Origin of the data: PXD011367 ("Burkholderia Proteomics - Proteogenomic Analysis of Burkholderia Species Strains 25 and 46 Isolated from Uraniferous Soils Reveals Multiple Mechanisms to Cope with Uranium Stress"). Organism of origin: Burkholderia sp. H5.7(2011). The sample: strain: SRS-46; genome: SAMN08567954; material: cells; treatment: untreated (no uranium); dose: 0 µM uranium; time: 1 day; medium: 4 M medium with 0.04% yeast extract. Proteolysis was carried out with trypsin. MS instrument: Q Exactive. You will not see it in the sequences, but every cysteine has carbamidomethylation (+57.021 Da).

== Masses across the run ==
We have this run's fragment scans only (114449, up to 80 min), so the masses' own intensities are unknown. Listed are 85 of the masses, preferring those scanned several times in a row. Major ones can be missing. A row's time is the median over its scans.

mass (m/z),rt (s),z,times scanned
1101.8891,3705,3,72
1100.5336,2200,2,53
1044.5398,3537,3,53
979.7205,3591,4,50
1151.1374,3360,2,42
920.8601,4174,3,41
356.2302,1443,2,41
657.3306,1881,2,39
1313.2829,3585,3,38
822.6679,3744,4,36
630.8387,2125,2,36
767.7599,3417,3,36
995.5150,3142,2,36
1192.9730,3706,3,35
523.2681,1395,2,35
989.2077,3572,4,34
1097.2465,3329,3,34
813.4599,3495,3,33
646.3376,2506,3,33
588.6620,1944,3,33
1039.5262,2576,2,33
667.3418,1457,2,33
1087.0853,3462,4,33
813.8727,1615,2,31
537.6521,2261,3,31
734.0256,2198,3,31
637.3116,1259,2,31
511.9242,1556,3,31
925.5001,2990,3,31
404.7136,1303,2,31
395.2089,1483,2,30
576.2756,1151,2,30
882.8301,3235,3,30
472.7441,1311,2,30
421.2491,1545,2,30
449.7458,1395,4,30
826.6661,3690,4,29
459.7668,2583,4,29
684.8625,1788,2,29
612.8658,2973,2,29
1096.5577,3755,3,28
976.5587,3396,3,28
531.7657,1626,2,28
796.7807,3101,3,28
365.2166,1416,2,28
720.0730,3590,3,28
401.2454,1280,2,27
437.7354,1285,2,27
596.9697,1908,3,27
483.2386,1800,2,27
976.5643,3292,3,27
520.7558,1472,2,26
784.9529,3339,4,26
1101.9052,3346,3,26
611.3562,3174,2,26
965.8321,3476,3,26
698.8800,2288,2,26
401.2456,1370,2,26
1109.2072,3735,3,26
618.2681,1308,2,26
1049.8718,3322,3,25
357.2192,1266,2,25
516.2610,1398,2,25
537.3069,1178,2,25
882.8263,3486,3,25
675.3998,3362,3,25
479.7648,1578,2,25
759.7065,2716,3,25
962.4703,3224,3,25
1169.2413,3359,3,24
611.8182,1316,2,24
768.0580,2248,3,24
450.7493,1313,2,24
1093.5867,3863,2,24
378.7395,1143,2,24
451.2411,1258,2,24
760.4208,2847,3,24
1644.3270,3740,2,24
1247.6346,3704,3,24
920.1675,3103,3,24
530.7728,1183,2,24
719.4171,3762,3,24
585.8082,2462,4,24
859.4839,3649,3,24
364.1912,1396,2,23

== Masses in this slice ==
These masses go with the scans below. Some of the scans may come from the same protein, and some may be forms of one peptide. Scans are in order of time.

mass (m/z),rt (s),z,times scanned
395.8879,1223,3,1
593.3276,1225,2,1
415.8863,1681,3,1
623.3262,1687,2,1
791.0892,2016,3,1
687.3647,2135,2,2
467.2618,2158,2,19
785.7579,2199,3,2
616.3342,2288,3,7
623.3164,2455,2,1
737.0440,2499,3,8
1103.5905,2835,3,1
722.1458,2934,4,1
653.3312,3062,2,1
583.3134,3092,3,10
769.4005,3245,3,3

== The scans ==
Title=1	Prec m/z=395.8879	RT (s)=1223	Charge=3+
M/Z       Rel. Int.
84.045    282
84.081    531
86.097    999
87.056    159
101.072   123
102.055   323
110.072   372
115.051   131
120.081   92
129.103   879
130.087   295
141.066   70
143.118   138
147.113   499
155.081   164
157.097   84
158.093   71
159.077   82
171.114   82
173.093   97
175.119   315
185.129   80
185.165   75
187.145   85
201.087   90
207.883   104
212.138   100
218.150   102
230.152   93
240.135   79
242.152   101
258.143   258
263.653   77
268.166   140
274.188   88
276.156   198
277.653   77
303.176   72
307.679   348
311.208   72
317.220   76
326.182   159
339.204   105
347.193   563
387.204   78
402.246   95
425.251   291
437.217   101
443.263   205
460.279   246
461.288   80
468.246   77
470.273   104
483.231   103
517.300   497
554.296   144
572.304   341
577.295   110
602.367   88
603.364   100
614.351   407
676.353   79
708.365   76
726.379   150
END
Peaks accounted for:
147.113,y1
276.156,y2
347.193,y3
460.279,y4
517.300,y5
614.351,y6
307.679,y6++
115.051,b2
443.263,b5
572.304,b6
726.379,b8
129.103,y1-H2O
130.087,y1-NH3
258.143,y2-H2O
326.182,b4-H2O
425.251,b5-H2O
554.296,b6-H2O
277.653,b6-H2O++
708.365,b8-H2O
87.056,a2
141.066,int. GT-H2O
143.118,int. GL-CO
155.081,int. PG
159.077,int. GT
171.114,int. GL
173.093,int. AE-CO
185.129,int. LA
201.087,int. AE
212.138,int. TK-H2O
230.152,int. TK
242.152,int. GLA
268.166,int. PGL
339.204,int. PGLA
468.246,int. PGLAE
84.045,Imm-E-H2O
84.081,Imm-K-NH3
86.097,Imm-L/I
102.055,Imm-E
Peptide candidates:
1. GGTKVEPGLAEK	almost certain, 99%

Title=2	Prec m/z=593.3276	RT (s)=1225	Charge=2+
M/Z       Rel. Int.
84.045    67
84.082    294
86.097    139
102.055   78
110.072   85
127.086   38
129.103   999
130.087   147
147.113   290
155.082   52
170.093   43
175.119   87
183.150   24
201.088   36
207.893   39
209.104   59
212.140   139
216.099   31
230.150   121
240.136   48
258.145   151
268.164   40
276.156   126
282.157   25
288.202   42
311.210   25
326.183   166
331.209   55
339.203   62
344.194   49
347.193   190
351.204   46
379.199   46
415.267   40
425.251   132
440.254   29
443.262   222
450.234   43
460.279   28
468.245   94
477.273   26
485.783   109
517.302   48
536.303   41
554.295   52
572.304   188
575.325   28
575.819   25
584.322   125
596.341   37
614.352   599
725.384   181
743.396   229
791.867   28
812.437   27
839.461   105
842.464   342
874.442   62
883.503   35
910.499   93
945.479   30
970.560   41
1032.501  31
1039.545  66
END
The same neutral mass as scan 1, at another charge and at about the same time. Shared peaks include scan 1's b5, b6, y1, y2, y3, y4, y5 and y6.
Peaks accounted for:
147.113,y1
276.156,y2
347.193,y3
460.279,y4
517.302,y5
614.352,y6
743.396,y7
842.464,y8
970.560,y9
485.783,y9++
536.303,y10++
216.099,b3
344.194,b4
443.262,b5
572.304,b6
839.461,b9
910.499,b10
1039.545,b11
129.103,y1-H2O
130.087,y1-NH3
258.145,y2-H2O
596.341,y6-H2O
725.384,y7-H2O
477.273,y9-NH3++
326.183,b4-H2O
425.251,b5-H2O
554.295,b6-H2O
415.267,a5
584.322,p-H2O++
127.086,int. PG-CO
155.082,int. PG
201.088,int. AE
212.140,int. TK-H2O
230.150,int. TK
268.164,int. PGL
339.203,int. PGLA
468.245,int. PGLAE
84.045,Imm-E-H2O
84.082,Imm-K-NH3
86.097,Imm-L/I
102.055,Imm-E
Peptide candidates:
1. GGTKVEPGLAEK	almost certain, 99%

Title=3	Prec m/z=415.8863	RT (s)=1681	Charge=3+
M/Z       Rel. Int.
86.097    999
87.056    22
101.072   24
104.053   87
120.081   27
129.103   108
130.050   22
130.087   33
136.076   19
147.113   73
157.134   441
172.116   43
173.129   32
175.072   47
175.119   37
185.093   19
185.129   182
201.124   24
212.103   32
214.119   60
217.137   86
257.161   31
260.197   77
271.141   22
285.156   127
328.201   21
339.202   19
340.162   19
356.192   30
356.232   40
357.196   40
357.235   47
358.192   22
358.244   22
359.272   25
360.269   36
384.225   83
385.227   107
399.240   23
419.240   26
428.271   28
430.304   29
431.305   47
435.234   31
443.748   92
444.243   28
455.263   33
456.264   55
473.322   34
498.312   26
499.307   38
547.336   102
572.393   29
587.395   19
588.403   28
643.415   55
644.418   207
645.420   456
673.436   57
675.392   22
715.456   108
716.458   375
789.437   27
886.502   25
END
Peaks accounted for:
147.113,y1
547.336,y4
675.392,y5
789.437,y6
443.748,y7++
129.103,y1-H2O
130.087,y1-NH3
435.234,y7-NH3++
217.137,a2
340.162,int. PNQ
86.097,Imm-L/I
87.056,Imm-N
101.072,Imm-Q
104.053,Imm-M
120.081,Imm-F
Peptide candidates:
1. MLDPNQPFRK	almost certain, 99%

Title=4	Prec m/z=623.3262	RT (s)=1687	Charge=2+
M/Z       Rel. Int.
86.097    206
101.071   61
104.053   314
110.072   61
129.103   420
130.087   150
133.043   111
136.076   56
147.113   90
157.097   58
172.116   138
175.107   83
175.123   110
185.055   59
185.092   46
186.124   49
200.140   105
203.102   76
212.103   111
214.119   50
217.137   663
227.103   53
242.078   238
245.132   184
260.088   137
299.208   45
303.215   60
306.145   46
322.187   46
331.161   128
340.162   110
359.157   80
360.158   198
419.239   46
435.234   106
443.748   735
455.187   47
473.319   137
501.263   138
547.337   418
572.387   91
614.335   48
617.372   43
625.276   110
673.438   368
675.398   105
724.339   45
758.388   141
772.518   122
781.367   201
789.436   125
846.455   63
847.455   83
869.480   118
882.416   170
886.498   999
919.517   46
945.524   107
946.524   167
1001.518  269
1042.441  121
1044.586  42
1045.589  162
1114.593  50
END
The same neutral mass as scan 3, at another charge and at about the same time. Shared peaks include that scan's y1, y4, y5, y6 and y7++.
Peaks accounted for:
147.113,y1
303.215,y2
547.337,y4
675.398,y5
789.436,y6
886.498,y7
443.748,y7++
1001.518,y8
501.263,y8++
1114.593,y9
245.132,b2
360.158,b3
129.103,y1-H2O
130.087,y1-NH3
435.234,y7-NH3++
217.137,a2
212.103,int. PN
340.162,int. PNQ
455.187,int. DPNQ
86.097,Imm-L/I
101.071,Imm-Q
104.053,Imm-M
Peptide candidates:
1. MLDPNQPFRK	almost certain, 99%

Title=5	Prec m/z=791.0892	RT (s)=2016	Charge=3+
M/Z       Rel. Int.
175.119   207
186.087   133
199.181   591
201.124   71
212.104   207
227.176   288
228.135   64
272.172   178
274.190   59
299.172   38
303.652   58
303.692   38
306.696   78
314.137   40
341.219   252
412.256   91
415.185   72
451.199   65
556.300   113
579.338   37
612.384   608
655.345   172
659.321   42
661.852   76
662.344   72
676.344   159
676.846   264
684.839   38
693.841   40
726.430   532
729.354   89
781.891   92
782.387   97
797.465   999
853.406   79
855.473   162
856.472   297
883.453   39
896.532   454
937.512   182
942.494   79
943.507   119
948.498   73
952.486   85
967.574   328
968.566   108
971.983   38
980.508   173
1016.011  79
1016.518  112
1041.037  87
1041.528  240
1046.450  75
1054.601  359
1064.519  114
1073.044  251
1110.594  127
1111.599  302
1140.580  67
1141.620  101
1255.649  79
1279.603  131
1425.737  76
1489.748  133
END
Peaks accounted for:
175.119,y1
274.190,y2
612.384,y5
306.696,y5++
726.430,y6
797.465,y7
896.532,y8
967.574,y9
1054.601,y10
1141.620,y11
1489.748,y14
980.508,y19++
1016.011,y20++
1073.044,y21++
227.176,b2
341.219,b3
412.256,b4
655.345,b7
659.321,b13++
948.498,y19-CH4SO++
971.983,y19-NH3++
1064.519,y21-NH3++
693.841,b14-H2O++
729.354,b15-H2O++
1041.037,b21-NH3++
199.181,a2
186.087,int. NA
212.104,int. NP
228.135,int. LN
299.172,int. LNA
1016.518,y20++ 13C
Peptide candidates:
1. LLNAGADKVSM[+15.9949]NSSAVANPQLVR	almost certain, 99%

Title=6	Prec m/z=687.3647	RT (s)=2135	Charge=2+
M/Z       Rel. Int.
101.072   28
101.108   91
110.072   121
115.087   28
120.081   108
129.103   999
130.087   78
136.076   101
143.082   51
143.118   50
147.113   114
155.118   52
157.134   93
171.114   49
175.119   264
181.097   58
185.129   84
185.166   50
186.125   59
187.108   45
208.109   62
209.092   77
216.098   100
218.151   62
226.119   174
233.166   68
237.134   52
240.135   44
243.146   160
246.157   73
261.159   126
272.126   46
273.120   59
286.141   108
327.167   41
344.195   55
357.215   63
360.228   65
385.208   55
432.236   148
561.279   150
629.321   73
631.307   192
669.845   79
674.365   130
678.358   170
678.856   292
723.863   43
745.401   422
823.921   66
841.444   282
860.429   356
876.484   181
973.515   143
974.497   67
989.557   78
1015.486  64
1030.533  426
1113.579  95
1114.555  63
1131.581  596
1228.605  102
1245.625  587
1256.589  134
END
Peaks accounted for:
175.119,y1
246.157,y2
432.236,y3
561.279,y4
674.365,y5
745.401,y6
860.429,y7
973.515,y8
1030.533,y9
1131.581,y10
1245.625,y11
243.146,b2
344.195,b3
629.321,b6
1113.579,y10-H2O
1114.555,y10-NH3
1228.605,y11-NH3
226.119,b2-NH3
327.167,b3-NH3
101.108,a1
678.358,p-H2O++
678.856,p-NH3++
143.118,int. GL-CO
157.134,int. AI-CO
171.114,int. GL
185.129,int. AI
216.098,int. NT
273.120,int. NTG
286.141,int. GLD
Peptide candidates:
1. KNTGLDAIEWAR	almost certain, 99%

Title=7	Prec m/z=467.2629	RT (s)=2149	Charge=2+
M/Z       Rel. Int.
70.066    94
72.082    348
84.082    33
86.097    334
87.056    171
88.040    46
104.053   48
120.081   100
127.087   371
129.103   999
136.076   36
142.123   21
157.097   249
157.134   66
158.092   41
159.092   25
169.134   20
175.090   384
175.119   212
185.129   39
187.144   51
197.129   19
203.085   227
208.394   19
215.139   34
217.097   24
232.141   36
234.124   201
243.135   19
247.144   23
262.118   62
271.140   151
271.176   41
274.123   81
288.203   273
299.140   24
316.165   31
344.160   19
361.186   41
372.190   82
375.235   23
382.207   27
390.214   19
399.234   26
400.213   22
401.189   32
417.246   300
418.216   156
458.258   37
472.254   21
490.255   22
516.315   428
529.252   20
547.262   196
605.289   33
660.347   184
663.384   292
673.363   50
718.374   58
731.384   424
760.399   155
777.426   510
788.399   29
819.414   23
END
Peaks accounted for:
175.119,y1
288.203,y2
417.246,y3
516.315,y4
663.384,y5
777.426,y6
157.097,b2
271.140,b3
158.092,y1-NH3
271.176,y2-NH3
399.234,y3-H2O
760.399,y6-NH3
129.103,a2
458.258,p-H2O++
215.139,int. EL-CO
234.124,int. NF-CO
243.135,int. EL
247.144,int. FV
262.118,int. NF
361.186,int. VNF
72.082,Imm-V
86.097,Imm-L/I
87.056,Imm-N
120.081,Imm-F
Peptide candidates:
1. GVNFVELR	almost certain, 99%

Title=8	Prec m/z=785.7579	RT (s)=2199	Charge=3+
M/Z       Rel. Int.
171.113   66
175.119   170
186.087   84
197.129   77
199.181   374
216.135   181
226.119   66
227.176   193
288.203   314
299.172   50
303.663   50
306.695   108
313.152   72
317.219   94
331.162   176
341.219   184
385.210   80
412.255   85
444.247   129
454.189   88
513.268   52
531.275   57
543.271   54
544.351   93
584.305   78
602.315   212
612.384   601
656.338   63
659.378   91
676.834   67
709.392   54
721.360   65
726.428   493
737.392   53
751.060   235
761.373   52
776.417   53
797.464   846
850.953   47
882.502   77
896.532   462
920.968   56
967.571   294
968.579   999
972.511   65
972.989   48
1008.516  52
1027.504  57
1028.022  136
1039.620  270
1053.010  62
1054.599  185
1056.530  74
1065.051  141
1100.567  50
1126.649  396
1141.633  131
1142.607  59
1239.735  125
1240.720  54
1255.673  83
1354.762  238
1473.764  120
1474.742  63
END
Compared with scan 5, this peptide measures about 15.99 Da lighter. The peaks in common include that scan's y5, y5++, y6, y7, y8, y9, y10 and y11. Moved by the same mass, divided by the ion's charge: scan 5's y14 to 1473.764, y19++ to 972.511, y21++ to 1065.051.
Peaks accounted for:
175.119,y1
612.384,y5
306.695,y5++
726.428,y6
797.464,y7
896.532,y8
967.571,y9
1054.599,y10
1141.633,y11
1255.673,y12
1473.764,y14
850.953,y16++
972.511,y19++
1065.051,y21++
227.176,b2
341.219,b3
412.255,b4
882.502,b9
1100.567,b11
920.968,b19++
709.392,y6-NH3
1056.530,y21-NH3++
721.360,b15-H2O++
199.181,a2
171.113,int. AV
186.087,int. NA
226.119,int. PQ
299.172,int. LNA
Peptide candidates:
1. LLNAGADKVSMNSSAVANPQLVR	almost certain, 99%

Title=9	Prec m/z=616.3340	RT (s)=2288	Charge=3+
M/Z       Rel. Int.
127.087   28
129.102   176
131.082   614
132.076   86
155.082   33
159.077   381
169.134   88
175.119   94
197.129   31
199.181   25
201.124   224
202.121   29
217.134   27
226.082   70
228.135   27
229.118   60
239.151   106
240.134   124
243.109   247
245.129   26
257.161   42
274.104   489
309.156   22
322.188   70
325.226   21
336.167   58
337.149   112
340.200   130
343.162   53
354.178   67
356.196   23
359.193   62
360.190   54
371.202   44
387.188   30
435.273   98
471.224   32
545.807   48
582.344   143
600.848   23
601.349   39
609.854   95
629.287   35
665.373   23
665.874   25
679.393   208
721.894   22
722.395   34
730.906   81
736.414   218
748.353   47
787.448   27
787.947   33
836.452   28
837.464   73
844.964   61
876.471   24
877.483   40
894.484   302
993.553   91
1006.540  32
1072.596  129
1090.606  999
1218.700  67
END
Peaks accounted for: -
Peptide candidates: unknown

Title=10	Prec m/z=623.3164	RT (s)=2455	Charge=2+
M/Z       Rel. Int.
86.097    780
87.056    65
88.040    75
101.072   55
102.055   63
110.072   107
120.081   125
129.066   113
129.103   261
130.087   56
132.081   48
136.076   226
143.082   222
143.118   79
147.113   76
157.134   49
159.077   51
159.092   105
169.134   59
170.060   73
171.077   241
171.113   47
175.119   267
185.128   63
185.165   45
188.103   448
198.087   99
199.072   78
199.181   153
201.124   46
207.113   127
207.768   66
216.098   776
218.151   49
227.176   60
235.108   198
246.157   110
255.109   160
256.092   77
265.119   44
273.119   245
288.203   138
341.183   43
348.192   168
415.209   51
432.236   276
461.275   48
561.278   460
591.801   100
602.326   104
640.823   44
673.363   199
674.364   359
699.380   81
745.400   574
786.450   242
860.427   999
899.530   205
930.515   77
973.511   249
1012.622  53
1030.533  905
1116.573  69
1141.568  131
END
Compared with scan 6, this peptide measures about 128.10 Da lighter. The peaks in common include scan 6's y2, y3, y4, y5, y6, y7, y8 and y9. Moved by the same mass: scan 6's b3 to 216.098 (b2 here).
Peaks accounted for:
175.119,y1
246.157,y2
432.236,y3
561.278,y4
674.364,y5
745.400,y6
860.427,y7
973.511,y8
1030.533,y9
216.098,b2
273.119,b3
415.209,y3-NH3
198.087,b2-H2O
199.072,b2-NH3
255.109,b3-H2O
256.092,b3-NH3
87.056,a1
188.103,a2
143.118,int. GL-CO
157.134,int. AI-CO
159.077,int. TG
171.113,int. GL
185.128,int. AI
86.097,Imm-L/I
88.040,Imm-D
102.055,Imm-E
159.092,Imm-W
Peptide candidates:
1. NTGLDAIEWAR	almost certain, 99%

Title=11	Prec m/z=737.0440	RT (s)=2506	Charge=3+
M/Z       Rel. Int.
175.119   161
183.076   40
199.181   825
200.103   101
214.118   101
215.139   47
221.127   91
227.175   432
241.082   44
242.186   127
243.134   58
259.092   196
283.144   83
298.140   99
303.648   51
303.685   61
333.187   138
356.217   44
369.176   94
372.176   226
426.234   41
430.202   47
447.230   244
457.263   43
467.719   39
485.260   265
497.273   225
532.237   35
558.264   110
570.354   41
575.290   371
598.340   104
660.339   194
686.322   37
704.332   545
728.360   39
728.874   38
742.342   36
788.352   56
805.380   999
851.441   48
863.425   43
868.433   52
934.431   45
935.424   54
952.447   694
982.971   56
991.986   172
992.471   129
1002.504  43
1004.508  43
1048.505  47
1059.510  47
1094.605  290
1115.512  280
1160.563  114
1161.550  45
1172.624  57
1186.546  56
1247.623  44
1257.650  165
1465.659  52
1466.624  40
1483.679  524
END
Peaks accounted for: -
Peptide candidates: not identified

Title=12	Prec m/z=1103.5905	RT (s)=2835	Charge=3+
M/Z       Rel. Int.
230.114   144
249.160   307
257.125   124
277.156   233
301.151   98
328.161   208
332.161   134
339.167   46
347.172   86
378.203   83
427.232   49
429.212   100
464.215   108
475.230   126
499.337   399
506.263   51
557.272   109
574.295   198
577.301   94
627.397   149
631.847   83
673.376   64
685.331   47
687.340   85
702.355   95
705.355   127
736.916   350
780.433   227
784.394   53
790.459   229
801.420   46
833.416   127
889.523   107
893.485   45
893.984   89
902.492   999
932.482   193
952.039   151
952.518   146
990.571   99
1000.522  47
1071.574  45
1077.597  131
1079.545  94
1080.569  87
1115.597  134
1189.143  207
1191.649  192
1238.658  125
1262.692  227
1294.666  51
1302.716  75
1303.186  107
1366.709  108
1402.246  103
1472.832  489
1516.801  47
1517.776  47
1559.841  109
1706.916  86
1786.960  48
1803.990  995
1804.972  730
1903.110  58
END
Peaks accounted for:
499.337,y4
627.397,y5
790.459,y6
889.523,y7
990.571,y8
1077.597,y9
1191.649,y10
1262.692,y11
631.847,y11++
1472.832,y13
736.916,y13++
1559.841,y14
780.433,y14++
1706.916,y15
1803.990,y16
902.492,y16++
952.039,y17++
1115.597,y20++
1189.143,y21++
1238.658,y22++
1302.716,y23++
1366.709,y24++
1402.246,y25++
1516.801,y27++
277.156,b2
378.203,b3
506.263,b4
577.301,b5
705.355,b6
833.416,b7
932.482,b8
1079.545,b9
1786.960,y16-NH3
893.485,y16-H2O++
893.984,y16-NH3++
1071.574,y19-NH3++
687.340,b6-H2O
249.160,a2
230.114,int. TQ
257.125,int. QQ
301.151,int. TQA
328.161,int. QAQ
332.161,int. PFS
347.172,int. FAQ
427.232,int. AQQV
429.212,int. TQAQ
464.215,int. YTQA
475.230,int. FAQQ
Peptide candidates:
1. IYTQAQQVFAQQVPFSPIANSTVYQPVRK	almost certain, 99%

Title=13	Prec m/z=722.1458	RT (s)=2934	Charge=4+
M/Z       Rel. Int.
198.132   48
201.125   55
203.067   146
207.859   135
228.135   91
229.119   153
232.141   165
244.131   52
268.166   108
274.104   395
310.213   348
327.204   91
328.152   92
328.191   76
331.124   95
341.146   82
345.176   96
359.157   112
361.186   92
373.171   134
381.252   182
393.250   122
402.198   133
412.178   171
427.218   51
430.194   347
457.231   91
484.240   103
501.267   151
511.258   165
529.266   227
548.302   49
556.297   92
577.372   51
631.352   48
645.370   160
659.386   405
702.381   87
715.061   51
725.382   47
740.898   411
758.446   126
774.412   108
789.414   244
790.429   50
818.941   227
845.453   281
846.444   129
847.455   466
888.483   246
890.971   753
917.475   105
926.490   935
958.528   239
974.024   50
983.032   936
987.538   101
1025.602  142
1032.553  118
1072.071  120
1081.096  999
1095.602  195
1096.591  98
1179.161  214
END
Peaks accounted for: -
Peptide candidates: none found

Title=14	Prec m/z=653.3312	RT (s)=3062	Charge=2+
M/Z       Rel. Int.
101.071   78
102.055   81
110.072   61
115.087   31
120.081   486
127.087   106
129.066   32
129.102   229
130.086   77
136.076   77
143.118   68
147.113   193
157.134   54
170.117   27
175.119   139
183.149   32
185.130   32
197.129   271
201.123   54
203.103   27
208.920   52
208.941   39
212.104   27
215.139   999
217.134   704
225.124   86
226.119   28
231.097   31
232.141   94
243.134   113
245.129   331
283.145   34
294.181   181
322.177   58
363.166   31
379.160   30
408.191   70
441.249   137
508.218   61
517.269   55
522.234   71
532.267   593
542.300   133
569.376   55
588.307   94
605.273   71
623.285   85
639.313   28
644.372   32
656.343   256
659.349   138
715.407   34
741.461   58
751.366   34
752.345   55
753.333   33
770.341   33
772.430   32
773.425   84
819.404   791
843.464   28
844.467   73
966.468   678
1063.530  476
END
Peaks accounted for:
147.113,y1
294.181,y2
441.249,y3
542.300,y4
656.343,y5
819.404,y6
966.468,y7
1063.530,y8
532.267,y8++
243.134,b2
129.102,y1-H2O
130.086,y1-NH3
639.313,y5-NH3
225.124,b2-H2O
322.177,b3-H2O
102.055,a1
215.139,a2
217.134,int. PF-CO
245.129,int. PF
363.166,int. NTF
379.160,int. YNT
408.191,int. PFY
522.234,int. PFYN
623.285,int. PFYNT
120.081,Imm-F
136.076,Imm-Y
Peptide candidates:
1. ELPFYNTFFK	almost certain, 99%

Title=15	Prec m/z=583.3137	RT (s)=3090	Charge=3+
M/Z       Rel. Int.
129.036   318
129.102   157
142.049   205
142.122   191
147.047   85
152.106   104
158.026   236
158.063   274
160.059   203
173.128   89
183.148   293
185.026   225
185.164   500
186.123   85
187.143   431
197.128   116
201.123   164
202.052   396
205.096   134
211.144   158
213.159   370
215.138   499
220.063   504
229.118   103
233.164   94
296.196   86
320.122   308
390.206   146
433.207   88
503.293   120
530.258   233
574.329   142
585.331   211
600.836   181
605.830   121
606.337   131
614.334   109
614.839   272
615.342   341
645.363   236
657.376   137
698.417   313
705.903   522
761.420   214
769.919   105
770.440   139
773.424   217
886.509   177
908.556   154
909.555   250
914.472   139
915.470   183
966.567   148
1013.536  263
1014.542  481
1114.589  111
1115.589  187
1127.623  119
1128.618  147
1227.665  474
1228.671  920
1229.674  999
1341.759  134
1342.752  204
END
Peaks accounted for: -
Peptide candidates: no reliable match

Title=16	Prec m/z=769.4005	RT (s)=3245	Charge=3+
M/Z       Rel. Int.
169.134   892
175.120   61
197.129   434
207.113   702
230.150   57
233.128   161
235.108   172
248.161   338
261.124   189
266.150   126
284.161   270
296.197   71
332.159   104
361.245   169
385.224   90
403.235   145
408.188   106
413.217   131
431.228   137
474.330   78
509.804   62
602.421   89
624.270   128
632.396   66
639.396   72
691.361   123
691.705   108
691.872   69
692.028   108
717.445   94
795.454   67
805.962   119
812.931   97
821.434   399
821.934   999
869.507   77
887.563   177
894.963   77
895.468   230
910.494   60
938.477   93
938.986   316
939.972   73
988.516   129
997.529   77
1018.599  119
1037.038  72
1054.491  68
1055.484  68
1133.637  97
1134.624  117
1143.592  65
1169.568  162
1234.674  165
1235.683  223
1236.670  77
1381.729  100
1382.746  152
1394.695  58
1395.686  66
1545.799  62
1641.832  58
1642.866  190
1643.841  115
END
Peaks accounted for:
248.161,y2
361.245,y3
474.330,y4
602.421,y5
717.445,y6
887.563,y8
1018.599,y9
509.804,y9++
1133.637,y10
1234.674,y11
1381.729,y12
691.361,y12++
1641.832,y14
821.434,y14++
894.963,y15++
938.477,y16++
235.108,b2
332.159,b3
431.228,b4
230.150,y2-H2O
812.931,y14-NH3++
413.217,b4-H2O
1054.491,b9-H2O
207.113,a2
403.235,a4
266.150,int. PVS-H2O
284.161,int. PVS
624.270,int. PYFTD
1235.683,y11 13C
Peptide candidates:
1. AYPVSFPYFTDMGLDKLITK	almost certain, 99%

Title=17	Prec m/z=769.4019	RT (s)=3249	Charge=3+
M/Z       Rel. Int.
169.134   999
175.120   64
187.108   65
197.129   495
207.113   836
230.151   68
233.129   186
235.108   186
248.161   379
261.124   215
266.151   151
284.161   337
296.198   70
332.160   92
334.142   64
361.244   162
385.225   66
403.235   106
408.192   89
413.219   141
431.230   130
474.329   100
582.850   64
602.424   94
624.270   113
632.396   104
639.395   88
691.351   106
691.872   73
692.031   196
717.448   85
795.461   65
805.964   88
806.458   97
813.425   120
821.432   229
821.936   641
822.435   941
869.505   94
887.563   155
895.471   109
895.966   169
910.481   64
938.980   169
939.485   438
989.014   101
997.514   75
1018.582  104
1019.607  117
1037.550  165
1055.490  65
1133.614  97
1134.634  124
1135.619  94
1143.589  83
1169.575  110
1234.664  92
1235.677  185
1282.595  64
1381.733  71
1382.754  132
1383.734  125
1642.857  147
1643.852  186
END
Same precursor as scan 16 and at about the same time. The peaks in common include that scan's y4, y5, y6, y8, y10, y11, y12 and y14++.
Peaks accounted for:
248.161,y2
361.244,y3
474.329,y4
602.424,y5
717.448,y6
887.563,y8
1133.614,y10
1234.664,y11
1381.733,y12
821.432,y14++
235.108,b2
332.160,b3
431.230,b4
230.151,y2-H2O
413.219,b4-H2O
207.113,a2
403.235,a4
266.151,int. PVS-H2O
284.161,int. PVS
408.192,int. FPY
624.270,int. PYFTD
Peptide candidates:
1. AYPVSFPYFTDMGLDKLITK	almost certain, 99%

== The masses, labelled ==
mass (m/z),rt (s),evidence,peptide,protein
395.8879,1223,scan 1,GGTKVEPGLAEK,ABC transporter substrate-binding protein (A0AB74DH19)
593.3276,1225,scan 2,GGTKVEPGLAEK,ABC transporter substrate-binding protein (A0AB74DH19)
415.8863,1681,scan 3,MLDPNQPFRK,ABC transporter substrate-binding protein (A0AB74DH19)
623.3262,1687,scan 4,MLDPNQPFRK,ABC transporter substrate-binding protein (A0AB74DH19)
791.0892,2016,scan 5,LLNAGADKVSM[+15.9949]NSSAVANPQLVR,hisF
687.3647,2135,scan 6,KNTGLDAIEWAR,a variant or close relative of hisF
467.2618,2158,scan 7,GVNFVELR,hisF
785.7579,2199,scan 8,LLNAGADKVSMNSSAVANPQLVR,hisF
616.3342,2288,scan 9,unknown,-
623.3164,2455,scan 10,NTGLDAIEWAR,a variant or close relative of hisF
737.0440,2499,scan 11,unknown,-
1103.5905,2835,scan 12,IYTQAQQVFAQQVPFSPIANSTVYQPVRK,ABC transporter substrate-binding protein (A0AB74DH19)
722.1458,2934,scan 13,unknown,-
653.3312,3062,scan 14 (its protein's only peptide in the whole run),ELPFYNTFFK,Aspartate aminotransferase family protein (A0A2S8J5E5) (rests on one peptide)
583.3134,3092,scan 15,unknown,-
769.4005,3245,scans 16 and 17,AYPVSFPYFTDMGLDKLITK,ABC transporter substrate-binding protein (A0AB74DH19)

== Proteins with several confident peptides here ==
- Scans 1, 2, 3, 4, 12, 16 and 17: 4 peptides of ABC transporter substrate-binding protein (DF015_03830, A0AB74DH19, Burkholderia ubonensis). These scans cover residues 77-88, 132-161 and 493-521 of its 542 residues.
- Scans 5, 6, 7, 8 and 10: 4 peptides of Imidazole glycerol phosphate synthase subunit HisF (hisF, A0AAW3N4X0, Burkholderia ubonensis) or of its close relatives.